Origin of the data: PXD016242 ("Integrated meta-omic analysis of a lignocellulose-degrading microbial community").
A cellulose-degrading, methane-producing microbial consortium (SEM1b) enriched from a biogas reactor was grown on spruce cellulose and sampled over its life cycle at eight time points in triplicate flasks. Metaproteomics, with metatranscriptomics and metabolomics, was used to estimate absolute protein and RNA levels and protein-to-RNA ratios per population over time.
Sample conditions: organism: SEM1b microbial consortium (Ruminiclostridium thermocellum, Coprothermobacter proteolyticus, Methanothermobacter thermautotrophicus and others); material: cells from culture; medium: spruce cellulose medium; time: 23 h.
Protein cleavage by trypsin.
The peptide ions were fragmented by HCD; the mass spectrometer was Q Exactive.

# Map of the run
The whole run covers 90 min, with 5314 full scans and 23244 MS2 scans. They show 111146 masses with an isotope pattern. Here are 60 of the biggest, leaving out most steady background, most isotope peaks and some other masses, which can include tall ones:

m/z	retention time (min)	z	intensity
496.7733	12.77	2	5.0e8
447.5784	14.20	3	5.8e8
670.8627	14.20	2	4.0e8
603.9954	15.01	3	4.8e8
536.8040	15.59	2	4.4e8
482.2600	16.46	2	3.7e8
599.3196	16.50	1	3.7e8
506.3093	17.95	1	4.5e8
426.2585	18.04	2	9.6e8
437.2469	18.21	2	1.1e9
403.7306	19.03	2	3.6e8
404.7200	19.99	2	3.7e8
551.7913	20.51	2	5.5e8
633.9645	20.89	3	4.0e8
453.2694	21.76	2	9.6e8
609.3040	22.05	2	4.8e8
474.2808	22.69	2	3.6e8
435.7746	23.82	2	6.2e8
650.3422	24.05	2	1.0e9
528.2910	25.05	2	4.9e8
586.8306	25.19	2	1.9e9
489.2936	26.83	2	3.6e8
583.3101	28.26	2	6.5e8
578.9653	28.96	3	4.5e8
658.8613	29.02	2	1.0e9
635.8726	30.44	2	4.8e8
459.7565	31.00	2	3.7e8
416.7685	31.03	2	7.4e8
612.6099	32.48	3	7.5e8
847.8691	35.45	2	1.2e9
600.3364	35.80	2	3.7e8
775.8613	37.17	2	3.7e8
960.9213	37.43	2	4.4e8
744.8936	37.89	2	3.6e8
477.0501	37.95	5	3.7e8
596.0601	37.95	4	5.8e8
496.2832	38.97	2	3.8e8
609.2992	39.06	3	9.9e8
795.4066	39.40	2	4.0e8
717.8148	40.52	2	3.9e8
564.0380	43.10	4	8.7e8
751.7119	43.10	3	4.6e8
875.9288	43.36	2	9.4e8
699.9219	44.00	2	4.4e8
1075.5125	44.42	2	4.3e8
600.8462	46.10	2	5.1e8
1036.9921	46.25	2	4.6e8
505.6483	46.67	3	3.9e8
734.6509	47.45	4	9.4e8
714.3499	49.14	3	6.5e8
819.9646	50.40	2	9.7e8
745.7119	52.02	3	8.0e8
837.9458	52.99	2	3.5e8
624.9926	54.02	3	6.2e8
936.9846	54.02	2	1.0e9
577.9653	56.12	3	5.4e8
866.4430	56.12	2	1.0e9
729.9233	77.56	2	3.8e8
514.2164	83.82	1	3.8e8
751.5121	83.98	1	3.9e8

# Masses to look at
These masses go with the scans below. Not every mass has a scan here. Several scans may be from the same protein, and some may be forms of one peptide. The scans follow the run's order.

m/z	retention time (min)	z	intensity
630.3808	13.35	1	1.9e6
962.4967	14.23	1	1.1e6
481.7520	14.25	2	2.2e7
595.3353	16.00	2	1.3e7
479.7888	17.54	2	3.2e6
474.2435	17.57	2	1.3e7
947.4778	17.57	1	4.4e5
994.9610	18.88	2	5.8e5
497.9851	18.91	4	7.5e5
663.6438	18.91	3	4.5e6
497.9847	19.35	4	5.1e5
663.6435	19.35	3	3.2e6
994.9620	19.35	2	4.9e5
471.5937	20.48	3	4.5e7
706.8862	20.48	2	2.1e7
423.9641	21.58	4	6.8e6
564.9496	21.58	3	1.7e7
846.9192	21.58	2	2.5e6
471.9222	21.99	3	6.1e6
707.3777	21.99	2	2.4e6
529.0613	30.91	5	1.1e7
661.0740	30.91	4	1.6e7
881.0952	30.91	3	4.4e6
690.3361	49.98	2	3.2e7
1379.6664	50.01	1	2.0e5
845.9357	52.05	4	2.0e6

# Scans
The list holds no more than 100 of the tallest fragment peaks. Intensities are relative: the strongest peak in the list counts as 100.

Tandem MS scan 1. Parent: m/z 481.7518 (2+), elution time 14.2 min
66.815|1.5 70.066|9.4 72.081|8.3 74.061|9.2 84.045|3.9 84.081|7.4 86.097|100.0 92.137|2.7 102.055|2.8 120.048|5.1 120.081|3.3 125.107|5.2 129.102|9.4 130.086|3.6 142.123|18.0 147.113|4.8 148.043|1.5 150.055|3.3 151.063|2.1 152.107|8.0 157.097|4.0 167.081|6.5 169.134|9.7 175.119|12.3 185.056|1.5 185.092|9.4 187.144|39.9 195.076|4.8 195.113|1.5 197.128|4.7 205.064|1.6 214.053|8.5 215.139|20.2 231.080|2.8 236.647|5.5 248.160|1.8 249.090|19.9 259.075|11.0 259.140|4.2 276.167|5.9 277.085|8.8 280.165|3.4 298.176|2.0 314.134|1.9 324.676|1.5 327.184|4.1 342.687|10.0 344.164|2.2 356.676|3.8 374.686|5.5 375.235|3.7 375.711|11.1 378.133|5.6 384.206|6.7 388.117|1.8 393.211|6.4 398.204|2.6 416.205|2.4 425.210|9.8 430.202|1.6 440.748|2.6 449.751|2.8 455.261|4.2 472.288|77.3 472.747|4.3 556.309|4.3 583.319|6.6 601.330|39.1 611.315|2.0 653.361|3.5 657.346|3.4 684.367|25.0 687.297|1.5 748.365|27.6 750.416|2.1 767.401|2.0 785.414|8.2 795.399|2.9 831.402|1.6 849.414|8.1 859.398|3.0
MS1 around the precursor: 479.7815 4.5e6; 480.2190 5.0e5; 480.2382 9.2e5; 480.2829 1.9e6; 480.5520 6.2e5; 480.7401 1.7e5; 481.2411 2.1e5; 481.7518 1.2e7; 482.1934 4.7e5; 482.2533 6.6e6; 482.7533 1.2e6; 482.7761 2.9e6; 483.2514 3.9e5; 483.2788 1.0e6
Best hit: LTM[+15.9949]EPVTR (prob. 0.99)
Protein: F420-non-reducing hydrogenase subunit A (mvhA, Q50783, Methanothermobacter thermautotrophicus)
Marked peaks:
- 70.066: Imm-P
- 72.081: Imm-V
- 74.061: Imm-T
- 84.045: Imm-E-18
- 86.097: Imm-L/I
- 102.055: Imm-E
- 175.119: y1
- 187.144: a2
- 197.128: b2-18
- 215.139: b2
- 231.080: internal TM[+15.9949]-18
- 236.647: y4^2+
- 249.090: internal TM[+15.9949]
- 259.075: internal M[+15.9949]E-18
- 259.140: y2-17
- 276.167: y2
- 277.085: internal M[+15.9949]E
- 298.176: b3-64
- 342.687: y6-64^2+
- 344.164: b3-18
- 374.686: y6^2+
- 375.235: y3
- 378.133: internal TM[+15.9949]E
- 393.211: y7-64^2+
- 416.205: y7-18^2+
- 425.210: y7^2+
- 449.751: precursor-64^2+
- 455.261: y4-17
- 472.288: y4
- 472.747: precursor-18^2+
- 583.319: y5-18
- 601.330: y5
- 684.367: y6-64
- 748.365: y6
- 785.414: y7-64
- 831.402: y7-18
- 849.414: y7

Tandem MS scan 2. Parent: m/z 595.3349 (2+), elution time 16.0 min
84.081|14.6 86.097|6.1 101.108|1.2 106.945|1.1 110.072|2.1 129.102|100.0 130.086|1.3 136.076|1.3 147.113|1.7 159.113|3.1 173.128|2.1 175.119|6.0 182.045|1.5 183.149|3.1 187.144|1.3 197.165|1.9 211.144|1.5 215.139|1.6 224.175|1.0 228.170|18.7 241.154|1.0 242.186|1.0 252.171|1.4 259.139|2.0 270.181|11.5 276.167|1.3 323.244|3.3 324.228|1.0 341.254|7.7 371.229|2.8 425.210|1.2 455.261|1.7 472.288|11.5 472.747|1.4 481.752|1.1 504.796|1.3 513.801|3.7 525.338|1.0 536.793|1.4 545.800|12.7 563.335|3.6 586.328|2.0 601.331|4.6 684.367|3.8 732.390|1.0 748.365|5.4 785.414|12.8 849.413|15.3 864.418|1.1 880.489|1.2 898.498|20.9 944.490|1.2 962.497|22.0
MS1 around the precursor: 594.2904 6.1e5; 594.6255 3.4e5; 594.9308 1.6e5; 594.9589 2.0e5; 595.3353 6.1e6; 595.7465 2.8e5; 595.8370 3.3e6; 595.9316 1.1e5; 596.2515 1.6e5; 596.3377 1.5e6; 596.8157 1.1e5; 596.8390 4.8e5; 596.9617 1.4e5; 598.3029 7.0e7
Against scan 1, this peptide measures about 227.17 Da heavier. The peaks in common include scan 1's y1, y2, y4, y5, y6, y7 and y7^2+.
Best hit: VKLTM[+15.9949]EPVTR (prob. 0.99)
Protein: F420-non-reducing hydrogenase subunit A (mvhA, Q50783, Methanothermobacter thermautotrophicus)
Marked peaks:
- 84.081: Imm-K-17
- 86.097: Imm-L/I
- 101.108: Imm-K
- 175.119: y1
- 211.144: b2-17
- 228.170: b2
- 259.139: y2-17
- 276.167: y2
- 323.244: b3-18
- 324.228: b3-17
- 341.254: b3
- 425.210: y7^2+
- 455.261: y4-17
- 472.288: y4
- 472.747: y8-18^2+
- 481.752: y8^2+
- 513.801: y9-64^2+
- 525.338: b5-64
- 536.793: y9-18^2+
- 545.800: y9^2+
- 563.335: precursor-64^2+
- 586.328: precursor-18^2+
- 601.331: y5
- 684.367: y6-64
- 748.365: y6
- 785.414: y7-64
- 849.413: y7
- 898.498: y8-64
- 944.490: y8-18
- 962.497: y8

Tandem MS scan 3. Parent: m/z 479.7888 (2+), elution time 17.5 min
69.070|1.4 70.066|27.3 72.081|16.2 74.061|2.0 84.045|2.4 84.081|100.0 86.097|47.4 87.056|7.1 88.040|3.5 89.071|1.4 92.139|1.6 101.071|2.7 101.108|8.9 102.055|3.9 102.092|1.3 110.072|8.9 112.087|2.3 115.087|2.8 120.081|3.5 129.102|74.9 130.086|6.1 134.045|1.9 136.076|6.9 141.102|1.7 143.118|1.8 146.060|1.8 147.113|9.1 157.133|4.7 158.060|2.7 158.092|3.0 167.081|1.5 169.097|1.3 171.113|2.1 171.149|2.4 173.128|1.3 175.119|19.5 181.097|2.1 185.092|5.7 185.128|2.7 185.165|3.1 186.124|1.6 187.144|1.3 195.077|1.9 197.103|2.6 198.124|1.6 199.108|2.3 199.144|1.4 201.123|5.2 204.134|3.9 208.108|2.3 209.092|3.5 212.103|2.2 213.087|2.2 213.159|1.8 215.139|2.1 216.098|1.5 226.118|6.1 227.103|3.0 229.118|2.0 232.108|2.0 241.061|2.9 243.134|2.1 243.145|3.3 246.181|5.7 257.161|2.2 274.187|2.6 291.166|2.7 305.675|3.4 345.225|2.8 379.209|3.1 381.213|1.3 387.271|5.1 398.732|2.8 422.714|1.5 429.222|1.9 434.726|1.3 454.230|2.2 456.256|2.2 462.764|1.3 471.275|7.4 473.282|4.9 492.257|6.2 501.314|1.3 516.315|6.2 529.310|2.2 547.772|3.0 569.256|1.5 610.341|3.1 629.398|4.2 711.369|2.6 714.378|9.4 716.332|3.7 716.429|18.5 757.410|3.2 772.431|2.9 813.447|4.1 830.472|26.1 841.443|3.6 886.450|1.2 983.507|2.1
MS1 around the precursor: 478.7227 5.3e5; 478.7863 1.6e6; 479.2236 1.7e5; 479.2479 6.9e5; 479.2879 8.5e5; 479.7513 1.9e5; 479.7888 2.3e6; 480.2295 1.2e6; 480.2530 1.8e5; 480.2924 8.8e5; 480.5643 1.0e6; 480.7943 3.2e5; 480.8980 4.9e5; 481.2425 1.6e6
Best hit: KNSLELVR (prob. 0.99)
Protein: a variant or close relative of F420-non-reducing hydrogenase subunit A (mvhA, Q50783, Methanothermobacter thermautotrophicus)
Marked peaks:
- 72.081: Imm-V
- 84.045: Imm-E-18
- 84.081: Imm-K-17
- 86.097: Imm-L/I
- 87.056: Imm-N
- 101.108: a1
- 102.055: Imm-E
- 112.087: Imm-R-17
- 158.092: y1-17
- 175.119: y1
- 226.118: b2-17
- 243.145: b2
- 257.161: y2-17
- 274.187: y2
- 387.271: y3
- 471.275: precursor-17^2+
- 516.315: y4
- 629.398: y5
- 716.429: y6
- 813.447: y7-17
- 830.472: y7

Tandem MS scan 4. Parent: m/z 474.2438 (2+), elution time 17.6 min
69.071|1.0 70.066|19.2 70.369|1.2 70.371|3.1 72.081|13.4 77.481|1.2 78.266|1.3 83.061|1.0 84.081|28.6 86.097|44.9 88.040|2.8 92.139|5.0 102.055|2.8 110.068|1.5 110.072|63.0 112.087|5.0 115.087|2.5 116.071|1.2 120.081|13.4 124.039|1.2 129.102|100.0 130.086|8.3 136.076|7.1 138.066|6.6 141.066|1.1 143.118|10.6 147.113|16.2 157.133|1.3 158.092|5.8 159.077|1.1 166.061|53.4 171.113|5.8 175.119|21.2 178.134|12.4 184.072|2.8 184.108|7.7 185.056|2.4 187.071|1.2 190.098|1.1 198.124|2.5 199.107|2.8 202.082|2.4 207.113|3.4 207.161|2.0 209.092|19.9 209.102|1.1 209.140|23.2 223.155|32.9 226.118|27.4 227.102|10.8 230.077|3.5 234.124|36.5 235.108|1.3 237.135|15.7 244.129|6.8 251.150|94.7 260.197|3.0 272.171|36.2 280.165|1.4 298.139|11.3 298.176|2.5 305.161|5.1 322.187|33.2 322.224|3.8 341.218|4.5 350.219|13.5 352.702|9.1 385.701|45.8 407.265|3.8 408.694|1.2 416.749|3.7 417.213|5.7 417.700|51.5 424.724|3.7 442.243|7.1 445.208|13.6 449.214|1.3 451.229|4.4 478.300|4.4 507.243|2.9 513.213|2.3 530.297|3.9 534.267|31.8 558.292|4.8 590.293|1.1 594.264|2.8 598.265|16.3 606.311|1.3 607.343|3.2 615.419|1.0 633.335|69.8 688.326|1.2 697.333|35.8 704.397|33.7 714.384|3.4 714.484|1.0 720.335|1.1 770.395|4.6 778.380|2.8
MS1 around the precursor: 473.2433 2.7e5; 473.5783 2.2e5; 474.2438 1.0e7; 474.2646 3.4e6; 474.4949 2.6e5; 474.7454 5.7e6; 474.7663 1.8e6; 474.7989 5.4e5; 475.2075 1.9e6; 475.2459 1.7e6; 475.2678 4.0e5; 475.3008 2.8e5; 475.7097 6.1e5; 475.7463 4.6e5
Best hit: LHVM[+15.9949]EFR (prob. 0.99)
Protein: F420-non-reducing hydrogenase subunit A (mvhA, Q50783, Methanothermobacter thermautotrophicus)
Marked peaks:
- 72.081: Imm-V
- 86.097: Imm-L/I
- 102.055: Imm-E
- 110.072: Imm-H
- 112.087: Imm-R-17
- 120.081: Imm-F
- 158.092: y1-17
- 175.119: y1
- 223.155: a2
- 251.150: b2
- 305.161: y2-17
- 322.187: y2
- 322.224: a3
- 350.219: b3
- 385.701: y6-64^2+
- 408.694: y6-18^2+
- 417.700: y6^2+
- 442.243: precursor-64^2+
- 451.229: y3
- 513.213: internal HVM[+15.9949]E
- 534.267: y4-64
- 598.265: y4
- 633.335: y5-64
- 697.333: y5
- 770.395: y6-64

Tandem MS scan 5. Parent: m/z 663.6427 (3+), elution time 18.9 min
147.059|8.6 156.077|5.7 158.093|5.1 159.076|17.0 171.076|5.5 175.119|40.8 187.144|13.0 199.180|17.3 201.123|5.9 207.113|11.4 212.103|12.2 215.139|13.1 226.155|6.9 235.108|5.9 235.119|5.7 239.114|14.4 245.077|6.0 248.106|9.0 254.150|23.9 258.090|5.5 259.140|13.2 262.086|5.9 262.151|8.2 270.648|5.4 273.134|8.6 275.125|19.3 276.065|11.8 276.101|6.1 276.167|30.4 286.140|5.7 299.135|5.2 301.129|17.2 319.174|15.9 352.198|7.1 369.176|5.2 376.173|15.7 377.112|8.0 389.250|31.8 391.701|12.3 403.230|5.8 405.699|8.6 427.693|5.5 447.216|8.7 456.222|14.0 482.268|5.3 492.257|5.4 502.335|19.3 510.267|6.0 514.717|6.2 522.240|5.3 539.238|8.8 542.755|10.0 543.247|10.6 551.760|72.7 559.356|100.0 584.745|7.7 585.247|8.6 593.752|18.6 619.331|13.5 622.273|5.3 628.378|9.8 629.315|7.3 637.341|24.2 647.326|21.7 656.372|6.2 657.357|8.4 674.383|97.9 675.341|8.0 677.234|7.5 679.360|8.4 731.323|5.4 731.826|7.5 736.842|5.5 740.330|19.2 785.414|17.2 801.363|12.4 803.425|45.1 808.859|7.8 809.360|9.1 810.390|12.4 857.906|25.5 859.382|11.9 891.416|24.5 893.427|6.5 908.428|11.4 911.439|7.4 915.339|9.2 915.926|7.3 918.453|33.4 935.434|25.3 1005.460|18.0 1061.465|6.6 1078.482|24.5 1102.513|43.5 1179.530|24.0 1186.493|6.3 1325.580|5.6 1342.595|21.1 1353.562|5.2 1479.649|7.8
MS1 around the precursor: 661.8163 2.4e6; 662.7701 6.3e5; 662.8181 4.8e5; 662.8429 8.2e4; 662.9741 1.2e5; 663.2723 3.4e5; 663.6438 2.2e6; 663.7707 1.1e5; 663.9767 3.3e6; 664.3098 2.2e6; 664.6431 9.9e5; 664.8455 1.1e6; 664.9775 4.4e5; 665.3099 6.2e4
Best hit: GTLTHHYTC[+57.0215]DEN[+0.9840]GLITR (prob. 0.99)
Protein: a variant or close relative of F420-non-reducing hydrogenase subunit A (mvhA, Q50783, Methanothermobacter thermautotrophicus)
Marked peaks:
- 158.093: y1-17
- 159.076: b2
- 175.119: y1
- 187.144: internal TL-28
- 215.139: internal TL
- 239.114: internal TH
- 245.077: internal DE
- 254.150: b3-18
- 259.140: y2-17
- 262.086: internal TC[+57.0215]
- 273.134: internal HY-28
- 275.125: internal HH
- 276.065: internal C[+57.0215]D
- 276.167: y2
- 286.140: internal N[+0.9840]GL
- 301.129: internal HY
- 352.198: internal LTH
- 376.173: internal THH
- 377.112: internal TC[+57.0215]D
- 389.250: y3
- 405.699: b7^2+
- 447.216: b8-18^2+
- 456.222: b8^2+
- 492.257: b5-18
- 502.335: y4
- 510.267: b5
- 539.238: internal THHY
- 559.356: y5
- 584.745: b10-18^2+
- 585.247: b10-18^2+ 13C
- 593.752: b10^2+
- 619.331: a6
- 629.315: b6-18
- 647.326: b6
- 656.372: y6-18
- 657.357: y6-17
- 674.383: y6
- 731.323: y12-18^2+
- 731.826: y12-18^2+ 13C
- 740.330: y12^2+
- 785.414: y7-18
- 803.425: y7
- 808.859: y13^2+
- 809.360: y13^2+ 13C
- 810.390: b7
- 859.382: y14^2+
- 893.427: b8-18
- 911.439: b8
- 915.926: y15^2+
- 918.453: y8
- 1061.465: y9-17
- 1078.482: y9
- 1179.530: y10
- 1186.493: b10
- 1342.595: y11
- 1479.649: y12

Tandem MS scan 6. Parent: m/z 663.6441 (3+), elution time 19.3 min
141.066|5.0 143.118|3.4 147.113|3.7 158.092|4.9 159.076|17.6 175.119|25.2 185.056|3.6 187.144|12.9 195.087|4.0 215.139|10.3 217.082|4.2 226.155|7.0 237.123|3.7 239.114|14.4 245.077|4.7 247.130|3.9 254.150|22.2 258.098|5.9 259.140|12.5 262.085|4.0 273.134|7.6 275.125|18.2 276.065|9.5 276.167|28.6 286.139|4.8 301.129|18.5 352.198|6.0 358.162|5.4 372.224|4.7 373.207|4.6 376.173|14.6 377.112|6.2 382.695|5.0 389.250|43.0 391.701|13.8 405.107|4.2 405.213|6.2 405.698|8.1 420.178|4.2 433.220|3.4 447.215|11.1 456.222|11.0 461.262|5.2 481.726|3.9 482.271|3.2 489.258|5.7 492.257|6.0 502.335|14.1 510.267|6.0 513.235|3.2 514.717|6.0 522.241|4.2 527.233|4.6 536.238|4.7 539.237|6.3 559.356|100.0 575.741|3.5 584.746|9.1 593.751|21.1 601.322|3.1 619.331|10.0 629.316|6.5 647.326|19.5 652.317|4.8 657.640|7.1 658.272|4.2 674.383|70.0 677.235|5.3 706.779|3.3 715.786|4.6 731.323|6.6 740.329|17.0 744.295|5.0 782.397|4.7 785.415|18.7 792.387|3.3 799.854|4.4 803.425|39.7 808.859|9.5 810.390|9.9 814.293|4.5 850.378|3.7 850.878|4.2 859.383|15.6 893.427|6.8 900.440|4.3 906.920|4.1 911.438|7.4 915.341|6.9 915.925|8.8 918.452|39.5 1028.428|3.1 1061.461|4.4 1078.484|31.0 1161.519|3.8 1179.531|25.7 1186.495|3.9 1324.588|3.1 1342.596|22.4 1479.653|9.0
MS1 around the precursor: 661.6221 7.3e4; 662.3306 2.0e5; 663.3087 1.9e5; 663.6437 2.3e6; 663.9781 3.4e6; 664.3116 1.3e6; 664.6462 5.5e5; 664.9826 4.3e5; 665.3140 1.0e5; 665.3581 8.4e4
The same precursor as scan 5 and at about the same time. The peaks in common include scan 5's y9, y10, y11, y12, y12^2+, y13^2+, y14^2+ and y15^2+.
Best hit: GTLTHHYTC[+57.0215]DEN[+0.9840]GLITR (prob. 0.99)
Protein: a variant or close relative of F420-non-reducing hydrogenase subunit A (mvhA, Q50783, Methanothermobacter thermautotrophicus)
Marked peaks:
- 141.066: b2-18
- 158.092: y1-17
- 159.076: b2
- 175.119: y1
- 187.144: internal TL-28
- 215.139: internal TL
- 217.082: internal DE-28
- 239.114: internal TH
- 245.077: internal DE
- 247.130: internal HH-28
- 254.150: b3-18
- 259.140: y2-17
- 262.085: internal TC[+57.0215]
- 273.134: internal HY-28
- 275.125: internal HH
- 276.065: internal C[+57.0215]D
- 276.167: y2
- 286.139: internal N[+0.9840]GL
- 301.129: internal HY
- 352.198: internal LTH
- 358.162: internal THH-18
- 372.224: y3-17
- 373.207: b4
- 376.173: internal THH
- 377.112: internal TC[+57.0215]D
- 389.250: y3
- 405.107: internal C[+57.0215]DE
- 405.698: b7^2+
- 447.215: b8-18^2+
- 456.222: b8^2+
- 482.271: a5
- 489.258: internal LTHH
- 492.257: b5-18
- 502.335: y4
- 510.267: b5
- 527.233: b9-18^2+
- 536.238: b9^2+
- 539.237: internal THHY
- 559.356: y5
- 584.746: b10-18^2+
- 593.751: b10^2+
- 619.331: a6
- 629.316: b6-18
- 647.326: b6
- 657.640: precursor-18^3+
- 658.272: b11^2+
- 674.383: y6
- 706.779: b12-18^2+
- 715.786: b12^2+
- 731.323: y12-18^2+
- 740.329: y12^2+
- 744.295: b13^2+
- 782.397: a7
- 785.415: y7-18
- 799.854: y13-18^2+
- 803.425: y7
- 808.859: y13^2+
- 810.390: b7
- 850.378: y14-18^2+
- 850.878: y14-17^2+
- 859.383: y14^2+
- 893.427: b8-18
- 900.440: y8-18
- 906.920: y15-18^2+
- 911.438: b8
- 915.925: y15^2+
- 918.452: y8
- 1061.461: y9-17
- 1078.484: y9
- 1161.519: y10-18
- 1179.531: y10
- 1186.495: b10
- 1324.588: y11-18
- 1342.596: y11
- 1479.653: y12

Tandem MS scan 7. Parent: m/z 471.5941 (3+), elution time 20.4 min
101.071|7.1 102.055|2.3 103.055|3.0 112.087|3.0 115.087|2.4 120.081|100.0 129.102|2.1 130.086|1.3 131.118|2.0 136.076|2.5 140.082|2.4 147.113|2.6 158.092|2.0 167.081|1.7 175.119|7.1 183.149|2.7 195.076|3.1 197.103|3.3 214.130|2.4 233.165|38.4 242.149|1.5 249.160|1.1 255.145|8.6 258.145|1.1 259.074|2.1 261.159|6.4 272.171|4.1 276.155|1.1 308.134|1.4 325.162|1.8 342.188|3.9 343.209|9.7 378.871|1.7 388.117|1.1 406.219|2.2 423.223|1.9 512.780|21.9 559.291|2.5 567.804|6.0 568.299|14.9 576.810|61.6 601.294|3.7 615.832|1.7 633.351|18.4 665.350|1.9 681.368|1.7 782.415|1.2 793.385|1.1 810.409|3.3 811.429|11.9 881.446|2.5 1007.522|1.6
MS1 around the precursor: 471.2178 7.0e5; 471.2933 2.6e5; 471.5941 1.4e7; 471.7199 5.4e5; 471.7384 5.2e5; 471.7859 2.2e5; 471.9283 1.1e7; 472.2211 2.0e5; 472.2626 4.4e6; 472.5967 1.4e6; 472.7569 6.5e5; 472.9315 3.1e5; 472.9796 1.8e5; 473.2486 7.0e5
Best hit: FLQGRPIEEAPR (prob. 0.99)
Protein: F420-non-reducing hydrogenase subunit A (mvhA, Q50783, Methanothermobacter thermautotrophicus)
Marked peaks:
- 101.071: Imm-Q
- 102.055: Imm-E
- 112.087: Imm-R-17
- 120.081: Imm-F
- 158.092: y1-17
- 175.119: y1
- 214.130: internal GR
- 233.165: a2
- 242.149: internal LQ
- 255.145: y2-17
- 261.159: b2
- 272.171: y2
- 342.188: y9^3+
- 343.209: y3
- 406.219: y7^2+
- 512.780: y9^2+
- 567.804: y10-18^2+
- 568.299: y10-17^2+
- 576.810: y10^2+
- 601.294: y5
- 633.351: y11^2+
- 811.429: y7
- 1007.522: y9-17

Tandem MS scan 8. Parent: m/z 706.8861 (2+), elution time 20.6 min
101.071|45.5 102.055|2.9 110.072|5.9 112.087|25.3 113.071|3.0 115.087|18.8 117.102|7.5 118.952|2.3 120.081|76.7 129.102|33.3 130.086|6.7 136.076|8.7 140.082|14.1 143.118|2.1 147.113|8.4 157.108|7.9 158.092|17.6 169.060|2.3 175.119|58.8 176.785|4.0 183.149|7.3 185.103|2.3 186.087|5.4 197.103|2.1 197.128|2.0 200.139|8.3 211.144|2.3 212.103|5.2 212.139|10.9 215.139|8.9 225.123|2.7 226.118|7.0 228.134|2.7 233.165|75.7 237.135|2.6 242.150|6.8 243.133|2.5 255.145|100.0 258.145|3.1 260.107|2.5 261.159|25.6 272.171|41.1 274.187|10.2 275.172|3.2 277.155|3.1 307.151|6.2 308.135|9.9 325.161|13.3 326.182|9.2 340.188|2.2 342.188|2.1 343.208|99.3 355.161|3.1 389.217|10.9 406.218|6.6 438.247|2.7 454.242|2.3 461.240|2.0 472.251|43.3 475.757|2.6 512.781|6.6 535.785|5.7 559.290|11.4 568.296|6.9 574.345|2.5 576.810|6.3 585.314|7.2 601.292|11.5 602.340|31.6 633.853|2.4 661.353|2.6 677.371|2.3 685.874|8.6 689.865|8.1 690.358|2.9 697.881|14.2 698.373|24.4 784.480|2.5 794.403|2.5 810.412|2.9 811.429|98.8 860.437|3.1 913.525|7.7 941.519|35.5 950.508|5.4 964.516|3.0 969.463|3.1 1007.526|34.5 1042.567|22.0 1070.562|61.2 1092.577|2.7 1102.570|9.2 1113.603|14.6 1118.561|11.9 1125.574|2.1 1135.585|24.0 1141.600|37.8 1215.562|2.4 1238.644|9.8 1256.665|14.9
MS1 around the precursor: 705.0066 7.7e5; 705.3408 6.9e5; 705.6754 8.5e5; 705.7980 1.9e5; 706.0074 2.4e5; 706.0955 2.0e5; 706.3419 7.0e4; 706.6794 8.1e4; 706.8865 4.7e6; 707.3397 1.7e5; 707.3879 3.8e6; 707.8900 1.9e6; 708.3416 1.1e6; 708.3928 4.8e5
Same neutral mass as scan 7, in a different charge state and at about the same time. The peaks in common include that scan's y1, y2, y3, y5, y7, y7^2+, y9^2+ and y10^2+.
Best hit: FLQGRPIEEAPR (prob. 0.99)
Protein: F420-non-reducing hydrogenase subunit A (mvhA, Q50783, Methanothermobacter thermautotrophicus)
Marked peaks:
- 101.071: Imm-Q
- 102.055: Imm-E
- 112.087: Imm-R-17
- 120.081: Imm-F
- 157.108: y1-18
- 158.092: y1-17
- 175.119: y1
- 183.149: internal PI-28
- 186.087: internal QG
- 211.144: internal PI
- 215.139: internal IE-28
- 225.123: internal IE-18
- 233.165: a2
- 242.150: internal LQ
- 243.133: internal IE
- 255.145: y2-17
- 261.159: b2
- 272.171: y2
- 326.182: y3-17
- 340.188: internal PIE
- 342.188: internal QGR
- 343.208: y3
- 389.217: b3
- 406.218: y7^2+
- 454.242: y4-18
- 472.251: y4
- 475.757: y8-17^2+
- 512.781: y9^2+
- 535.785: b9^2+
- 568.296: y10-17^2+
- 574.345: a5
- 576.810: y10^2+
- 585.314: b5-17
- 601.292: y5
- 602.340: b5
- 697.881: precursor-18^2+
- 698.373: precursor-17^2+
- 794.403: y7-17
- 811.429: y7
- 913.525: a8
- 941.519: b8
- 950.508: y8-17
- 1007.526: y9-17
- 1042.567: a9
- 1070.562: b9
- 1113.603: a10
- 1135.585: y10-17
- 1141.600: b10
- 1238.644: b11

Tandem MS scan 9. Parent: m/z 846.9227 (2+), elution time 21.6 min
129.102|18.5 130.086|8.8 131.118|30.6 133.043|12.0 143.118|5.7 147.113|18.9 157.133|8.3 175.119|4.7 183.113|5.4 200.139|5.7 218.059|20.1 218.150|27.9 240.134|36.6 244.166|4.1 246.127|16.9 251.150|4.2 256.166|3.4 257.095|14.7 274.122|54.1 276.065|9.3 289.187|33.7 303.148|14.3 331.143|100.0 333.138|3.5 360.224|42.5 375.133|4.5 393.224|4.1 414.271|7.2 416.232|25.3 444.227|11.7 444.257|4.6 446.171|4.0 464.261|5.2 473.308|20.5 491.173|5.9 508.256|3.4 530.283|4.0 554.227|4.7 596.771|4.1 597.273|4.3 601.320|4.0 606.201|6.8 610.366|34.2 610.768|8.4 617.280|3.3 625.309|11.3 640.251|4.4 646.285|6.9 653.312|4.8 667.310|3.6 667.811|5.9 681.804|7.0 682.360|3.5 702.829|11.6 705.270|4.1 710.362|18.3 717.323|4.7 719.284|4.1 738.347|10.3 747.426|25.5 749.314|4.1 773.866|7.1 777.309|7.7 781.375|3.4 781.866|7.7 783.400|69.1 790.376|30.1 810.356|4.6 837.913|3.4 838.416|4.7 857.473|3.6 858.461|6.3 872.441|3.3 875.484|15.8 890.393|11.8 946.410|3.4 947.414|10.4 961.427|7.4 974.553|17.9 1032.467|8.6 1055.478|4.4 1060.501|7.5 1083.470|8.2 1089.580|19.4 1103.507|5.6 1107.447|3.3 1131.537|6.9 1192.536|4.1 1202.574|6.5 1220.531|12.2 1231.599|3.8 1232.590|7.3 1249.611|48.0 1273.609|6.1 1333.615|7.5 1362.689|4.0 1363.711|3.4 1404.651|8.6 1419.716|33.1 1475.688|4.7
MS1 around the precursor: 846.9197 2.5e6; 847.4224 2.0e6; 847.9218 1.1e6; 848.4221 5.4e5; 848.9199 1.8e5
Best hit: IC[+57.0215]GIC[+57.0215]DVQHHLAAAK (prob. 0.99)
Protein: F420-non-reducing hydrogenase subunit A (mvhA, Q50783, Methanothermobacter thermautotrophicus)
Marked peaks:
- 129.102: y1-18
- 130.086: y1-17
- 133.043: Imm-C(cam)
- 147.113: y1
- 200.139: y2-18
- 218.059: internal C[+57.0215]G
- 218.150: y2
- 246.127: a2
- 251.150: internal HL
- 256.166: internal LAA
- 274.122: b2
- 276.065: internal C[+57.0215]D
- 289.187: y3
- 303.148: a3
- 331.143: b3
- 360.224: y4
- 375.133: internal C[+57.0215]DV
- 393.224: internal HLAA
- 416.232: a4
- 444.227: b4
- 446.171: internal GIC[+57.0215]D
- 473.308: y5
- 491.173: internal C[+57.0215]GIC[+57.0215]
- 610.366: y6
- 610.768: b10^2+
- 625.309: y11^2+
- 667.310: b11^2+
- 702.829: b12^2+
- 710.362: y13^2+
- 719.284: b6
- 738.347: b13^2+
- 747.426: y7
- 773.866: b14^2+
- 781.375: y14-18^2+
- 781.866: y14-17^2+
- 790.376: y14^2+
- 837.913: precursor-18^2+
- 838.416: precursor-18^2+ 13C
- 858.461: y8-17
- 875.484: y8
- 946.410: b8
- 974.553: y9
- 1055.478: a9
- 1083.470: b9
- 1089.580: y10
- 1192.536: a10
- 1220.531: b10
- 1231.599: y11-18
- 1232.590: y11-17
- 1249.611: y11
- 1333.615: b11
- 1362.689: y12
- 1404.651: b12
- 1419.716: y13
- 1475.688: b13

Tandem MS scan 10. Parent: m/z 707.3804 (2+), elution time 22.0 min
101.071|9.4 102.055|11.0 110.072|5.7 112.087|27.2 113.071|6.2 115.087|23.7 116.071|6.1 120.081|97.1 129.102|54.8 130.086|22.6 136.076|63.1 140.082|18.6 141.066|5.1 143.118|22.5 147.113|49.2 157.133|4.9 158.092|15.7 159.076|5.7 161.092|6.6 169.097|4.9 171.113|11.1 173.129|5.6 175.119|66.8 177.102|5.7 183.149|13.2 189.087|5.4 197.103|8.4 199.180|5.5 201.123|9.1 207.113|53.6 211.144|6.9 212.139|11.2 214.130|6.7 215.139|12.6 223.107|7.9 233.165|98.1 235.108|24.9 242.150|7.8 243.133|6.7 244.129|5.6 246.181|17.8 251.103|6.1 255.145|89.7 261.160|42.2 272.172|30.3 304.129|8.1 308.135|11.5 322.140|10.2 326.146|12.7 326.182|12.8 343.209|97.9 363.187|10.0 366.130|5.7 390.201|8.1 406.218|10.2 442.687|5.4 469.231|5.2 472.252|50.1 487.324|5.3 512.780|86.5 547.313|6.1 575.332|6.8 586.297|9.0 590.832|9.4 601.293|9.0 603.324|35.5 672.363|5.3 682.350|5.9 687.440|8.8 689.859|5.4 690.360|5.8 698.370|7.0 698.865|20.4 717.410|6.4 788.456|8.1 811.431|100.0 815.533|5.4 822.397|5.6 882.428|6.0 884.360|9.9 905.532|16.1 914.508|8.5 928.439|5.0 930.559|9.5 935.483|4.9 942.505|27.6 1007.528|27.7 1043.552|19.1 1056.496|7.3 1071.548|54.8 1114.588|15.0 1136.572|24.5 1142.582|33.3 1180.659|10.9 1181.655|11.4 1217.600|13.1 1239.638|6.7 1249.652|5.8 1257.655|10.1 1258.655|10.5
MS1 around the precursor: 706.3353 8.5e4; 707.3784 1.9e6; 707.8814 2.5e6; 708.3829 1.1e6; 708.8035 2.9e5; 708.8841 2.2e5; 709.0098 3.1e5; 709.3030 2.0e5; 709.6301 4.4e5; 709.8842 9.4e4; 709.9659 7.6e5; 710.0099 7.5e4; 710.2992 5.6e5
Against scan 7, this peptide measures about 0.99 Da heavier. The peaks in common include that scan's b2, y1, y2, y3, y5, y7, y7^2+ and y9^2+.
Best hit: FLQ[+0.9840]GRPIEEAPR (prob. 0.99)
Protein: F420-non-reducing hydrogenase subunit A (mvhA, Q50783, Methanothermobacter thermautotrophicus)
Marked peaks:
- 102.055: Imm-E
- 112.087: Imm-R-17
- 120.081: Imm-F
- 158.092: y1-17
- 169.097: internal AP
- 175.119: y1
- 183.149: internal PI-28
- 211.144: internal PI
- 214.130: internal GR
- 215.139: internal LQ[+0.9840]-28
- 233.165: a2
- 243.133: internal LQ[+0.9840]
- 255.145: y2-17
- 261.160: b2
- 272.172: y2
- 326.182: y3-17
- 343.209: y3
- 390.201: b3
- 406.218: y7^2+
- 469.231: internal PIEE
- 472.252: y4
- 512.780: y9^2+
- 575.332: a5
- 586.297: b5-17
- 601.293: y5
- 603.324: b5
- 698.370: precursor-18^2+
- 698.865: precursor-17^2+
- 811.431: y7
- 914.508: a8
- 942.505: b8
- 1007.528: y9-17
- 1043.552: a9
- 1071.548: b9
- 1114.588: a10
- 1136.572: y10-17
- 1142.582: b10
- 1239.638: b11
- 1249.652: y11-17

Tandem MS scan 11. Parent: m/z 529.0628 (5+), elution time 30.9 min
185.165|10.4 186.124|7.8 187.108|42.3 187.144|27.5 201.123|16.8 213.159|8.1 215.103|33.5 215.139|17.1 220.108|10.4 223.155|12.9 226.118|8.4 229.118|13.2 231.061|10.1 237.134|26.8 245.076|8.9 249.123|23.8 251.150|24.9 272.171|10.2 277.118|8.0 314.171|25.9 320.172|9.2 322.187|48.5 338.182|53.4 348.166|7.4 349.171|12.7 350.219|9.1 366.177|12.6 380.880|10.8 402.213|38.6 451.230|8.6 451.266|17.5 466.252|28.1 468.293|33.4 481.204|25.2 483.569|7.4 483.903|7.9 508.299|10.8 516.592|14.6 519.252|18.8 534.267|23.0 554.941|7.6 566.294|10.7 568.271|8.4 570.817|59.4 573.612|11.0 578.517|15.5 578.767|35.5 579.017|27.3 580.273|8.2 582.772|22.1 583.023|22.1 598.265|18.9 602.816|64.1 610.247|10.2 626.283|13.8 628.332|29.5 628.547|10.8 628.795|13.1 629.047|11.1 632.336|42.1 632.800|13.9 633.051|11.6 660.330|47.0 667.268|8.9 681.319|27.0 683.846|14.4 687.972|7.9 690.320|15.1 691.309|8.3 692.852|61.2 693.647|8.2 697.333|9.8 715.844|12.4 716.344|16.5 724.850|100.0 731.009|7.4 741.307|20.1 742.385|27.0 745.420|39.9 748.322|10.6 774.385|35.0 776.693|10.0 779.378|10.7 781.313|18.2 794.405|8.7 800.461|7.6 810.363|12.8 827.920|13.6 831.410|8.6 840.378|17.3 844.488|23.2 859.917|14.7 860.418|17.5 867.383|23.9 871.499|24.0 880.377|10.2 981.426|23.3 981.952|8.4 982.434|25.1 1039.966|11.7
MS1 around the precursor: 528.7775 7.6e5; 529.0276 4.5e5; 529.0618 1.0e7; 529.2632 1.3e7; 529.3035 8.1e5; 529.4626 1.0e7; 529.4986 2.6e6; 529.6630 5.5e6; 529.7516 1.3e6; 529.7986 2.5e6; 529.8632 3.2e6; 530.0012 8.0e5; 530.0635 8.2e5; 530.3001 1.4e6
Relative to scan 4, the neutral mass is about 1693.80 Da heavier. Shared peaks include scan 4's y2, y3, y4 and y5.
Best hit: ITVHLDDEGNVEDTRLHVM[+15.9949]EFR (prob. 0.99)
Protein: a variant or close relative of F420-non-reducing hydrogenase subunit A (mvhA, Q50783, Methanothermobacter thermautotrophicus)
Marked peaks:
- 187.144: a2
- 215.139: b2
- 226.118: y3^2+
- 320.172: internal TVH-18
- 322.187: y2
- 338.182: internal TVH
- 349.171: y5^2+
- 350.219: internal VHL
- 366.177: internal HLD
- 402.213: y9^3+
- 451.230: y3
- 451.266: b4
- 481.204: internal HLDD
- 483.569: y11^3+
- 483.903: y11^3+ 13C
- 508.299: internal TRLH
- 516.592: y12^3+
- 534.267: y4-64
- 570.817: y9-64^2+
- 573.612: y14^3+
- 598.265: y4
- 602.816: y9^2+
- 628.332: y10-64^2+
- 660.330: y10^2+
- 692.852: y11-64^2+
- 697.333: y5
- 715.844: y11-18^2+
- 716.344: y11-17^2+
- 724.850: y11^2+
- 742.385: y12-64^2+
- 774.385: y12^2+
- 776.693: y19^3+
- 794.405: b7
- 827.920: y14-64^2+
- 831.410: y13^2+
- 859.917: y14^2+
- 860.418: y14^2+ 13C
- 981.952: y16^2+
Probably co-isolated: FETDKYEFTIVDC[+57.0215]PGHR/4 at m/z 529.25, with b2 277.118, y4 466.252, y5 626.283, y6 741.307, y7 840.378

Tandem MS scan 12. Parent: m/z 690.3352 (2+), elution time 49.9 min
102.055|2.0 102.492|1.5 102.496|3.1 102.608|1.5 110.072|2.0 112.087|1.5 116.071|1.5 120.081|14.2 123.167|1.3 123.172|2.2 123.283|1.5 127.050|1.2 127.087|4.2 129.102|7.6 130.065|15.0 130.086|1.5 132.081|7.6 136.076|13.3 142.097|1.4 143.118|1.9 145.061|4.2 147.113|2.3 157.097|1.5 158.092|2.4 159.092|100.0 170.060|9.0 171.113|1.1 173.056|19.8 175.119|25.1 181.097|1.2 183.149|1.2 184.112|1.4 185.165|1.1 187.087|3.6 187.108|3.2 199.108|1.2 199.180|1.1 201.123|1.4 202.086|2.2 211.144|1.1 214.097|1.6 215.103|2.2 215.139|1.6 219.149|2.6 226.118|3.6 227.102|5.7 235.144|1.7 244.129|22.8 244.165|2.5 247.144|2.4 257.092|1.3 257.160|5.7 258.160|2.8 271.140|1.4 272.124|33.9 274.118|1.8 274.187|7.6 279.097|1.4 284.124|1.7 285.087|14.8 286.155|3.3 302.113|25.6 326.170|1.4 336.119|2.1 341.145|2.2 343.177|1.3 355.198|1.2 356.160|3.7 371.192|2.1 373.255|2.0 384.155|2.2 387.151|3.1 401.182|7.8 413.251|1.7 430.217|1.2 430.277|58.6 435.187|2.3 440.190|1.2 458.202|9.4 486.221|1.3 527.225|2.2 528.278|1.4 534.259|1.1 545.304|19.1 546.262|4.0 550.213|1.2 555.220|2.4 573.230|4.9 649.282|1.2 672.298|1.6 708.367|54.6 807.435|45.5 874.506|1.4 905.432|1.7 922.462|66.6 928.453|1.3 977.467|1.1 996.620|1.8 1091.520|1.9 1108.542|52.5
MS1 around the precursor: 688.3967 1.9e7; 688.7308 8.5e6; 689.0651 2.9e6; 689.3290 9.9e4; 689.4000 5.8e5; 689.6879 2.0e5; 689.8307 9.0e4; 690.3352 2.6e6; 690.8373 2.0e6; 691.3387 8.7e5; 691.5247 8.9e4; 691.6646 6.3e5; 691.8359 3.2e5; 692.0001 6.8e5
Best hit: DGVWDVYDGVVR (prob. 0.99)
Protein: a variant or close relative of F420-non-reducing hydrogenase subunit A (mvhA, Q50783, Methanothermobacter thermautotrophicus)
Marked peaks:
- 112.087: Imm-R-17
- 129.102: internal GV-28
- 136.076: Imm-Y
- 145.061: a2
- 157.097: internal GV
- 158.092: y1-17
- 159.092: Imm-W
- 173.056: b2
- 175.119: y1
- 187.108: internal DV-28
- 215.103: internal DV
- 244.129: a3
- 257.160: y2-17
- 258.160: internal VW-28
- 272.124: b3
- 274.118: internal WD-28
- 274.187: y2
- 279.097: internal YD
- 286.155: internal VW
- 302.113: internal WD
- 336.119: internal YDG
- 343.177: internal GVW
- 371.192: internal DGVV
- 373.255: y3
- 401.182: internal VWD
- 413.251: y4-17
- 430.277: y4
- 435.187: internal VYDG
- 440.190: b4-18
- 458.202: b4
- 528.278: y5-17
- 545.304: y5
- 546.262: y9-17^2+
- 555.220: b5-18
- 573.230: b5
- 672.298: b6
- 708.367: y6
- 807.435: y7
- 905.432: y8-17
- 922.462: y8
- 1091.520: y9-17
- 1108.542: y9

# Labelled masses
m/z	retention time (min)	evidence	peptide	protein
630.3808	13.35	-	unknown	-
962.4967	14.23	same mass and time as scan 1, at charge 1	LTM[+15.9949]EPVTR	mvhA
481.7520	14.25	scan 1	LTM[+15.9949]EPVTR	mvhA
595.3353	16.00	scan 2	VKLTM[+15.9949]EPVTR	mvhA
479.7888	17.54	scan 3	KNSLELVR	a variant or close relative of mvhA
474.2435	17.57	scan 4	LHVM[+15.9949]EFR	mvhA
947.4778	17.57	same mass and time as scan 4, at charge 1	LHVM[+15.9949]EFR	mvhA
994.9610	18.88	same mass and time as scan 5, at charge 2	GTLTHHYTC[+57.0215]DEN[+0.9840]GLITR	a variant or close relative of mvhA
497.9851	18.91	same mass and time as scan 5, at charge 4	GTLTHHYTC[+57.0215]DEN[+0.9840]GLITR	a variant or close relative of mvhA
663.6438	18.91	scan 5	GTLTHHYTC[+57.0215]DEN[+0.9840]GLITR	a variant or close relative of mvhA
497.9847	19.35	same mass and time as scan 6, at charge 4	GTLTHHYTC[+57.0215]DEN[+0.9840]GLITR	a variant or close relative of mvhA
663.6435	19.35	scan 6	GTLTHHYTC[+57.0215]DEN[+0.9840]GLITR	a variant or close relative of mvhA
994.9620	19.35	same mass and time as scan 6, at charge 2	GTLTHHYTC[+57.0215]DEN[+0.9840]GLITR	a variant or close relative of mvhA
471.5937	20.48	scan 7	FLQGRPIEEAPR	mvhA
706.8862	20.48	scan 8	FLQGRPIEEAPR	mvhA
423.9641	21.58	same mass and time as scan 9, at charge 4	IC[+57.0215]GIC[+57.0215]DVQHHLAAAK	mvhA
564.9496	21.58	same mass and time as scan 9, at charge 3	IC[+57.0215]GIC[+57.0215]DVQHHLAAAK	mvhA
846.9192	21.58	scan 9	IC[+57.0215]GIC[+57.0215]DVQHHLAAAK	mvhA
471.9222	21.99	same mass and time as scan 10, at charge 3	FLQ[+0.9840]GRPIEEAPR	mvhA
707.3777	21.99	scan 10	FLQ[+0.9840]GRPIEEAPR	mvhA
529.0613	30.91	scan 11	ITVHLDDEGNVEDTRLHVM[+15.9949]EFR	a variant or close relative of mvhA
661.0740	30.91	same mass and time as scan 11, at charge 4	ITVHLDDEGNVEDTRLHVM[+15.9949]EFR	a variant or close relative of mvhA
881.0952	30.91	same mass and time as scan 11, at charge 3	ITVHLDDEGNVEDTRLHVM[+15.9949]EFR	a variant or close relative of mvhA
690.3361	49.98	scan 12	DGVWDVYDGVVR	a variant or close relative of mvhA
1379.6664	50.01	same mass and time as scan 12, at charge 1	DGVWDVYDGVVR	a variant or close relative of mvhA
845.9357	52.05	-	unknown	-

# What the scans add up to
- Scans 1, 2, 3, 4, 5, 6, 7, 8, 9, 10, 11 and 12: 9 peptides of F420-non-reducing hydrogenase subunit A (mvhA, Q50783, Methanothermobacter thermautotrophicus) or of its close relatives.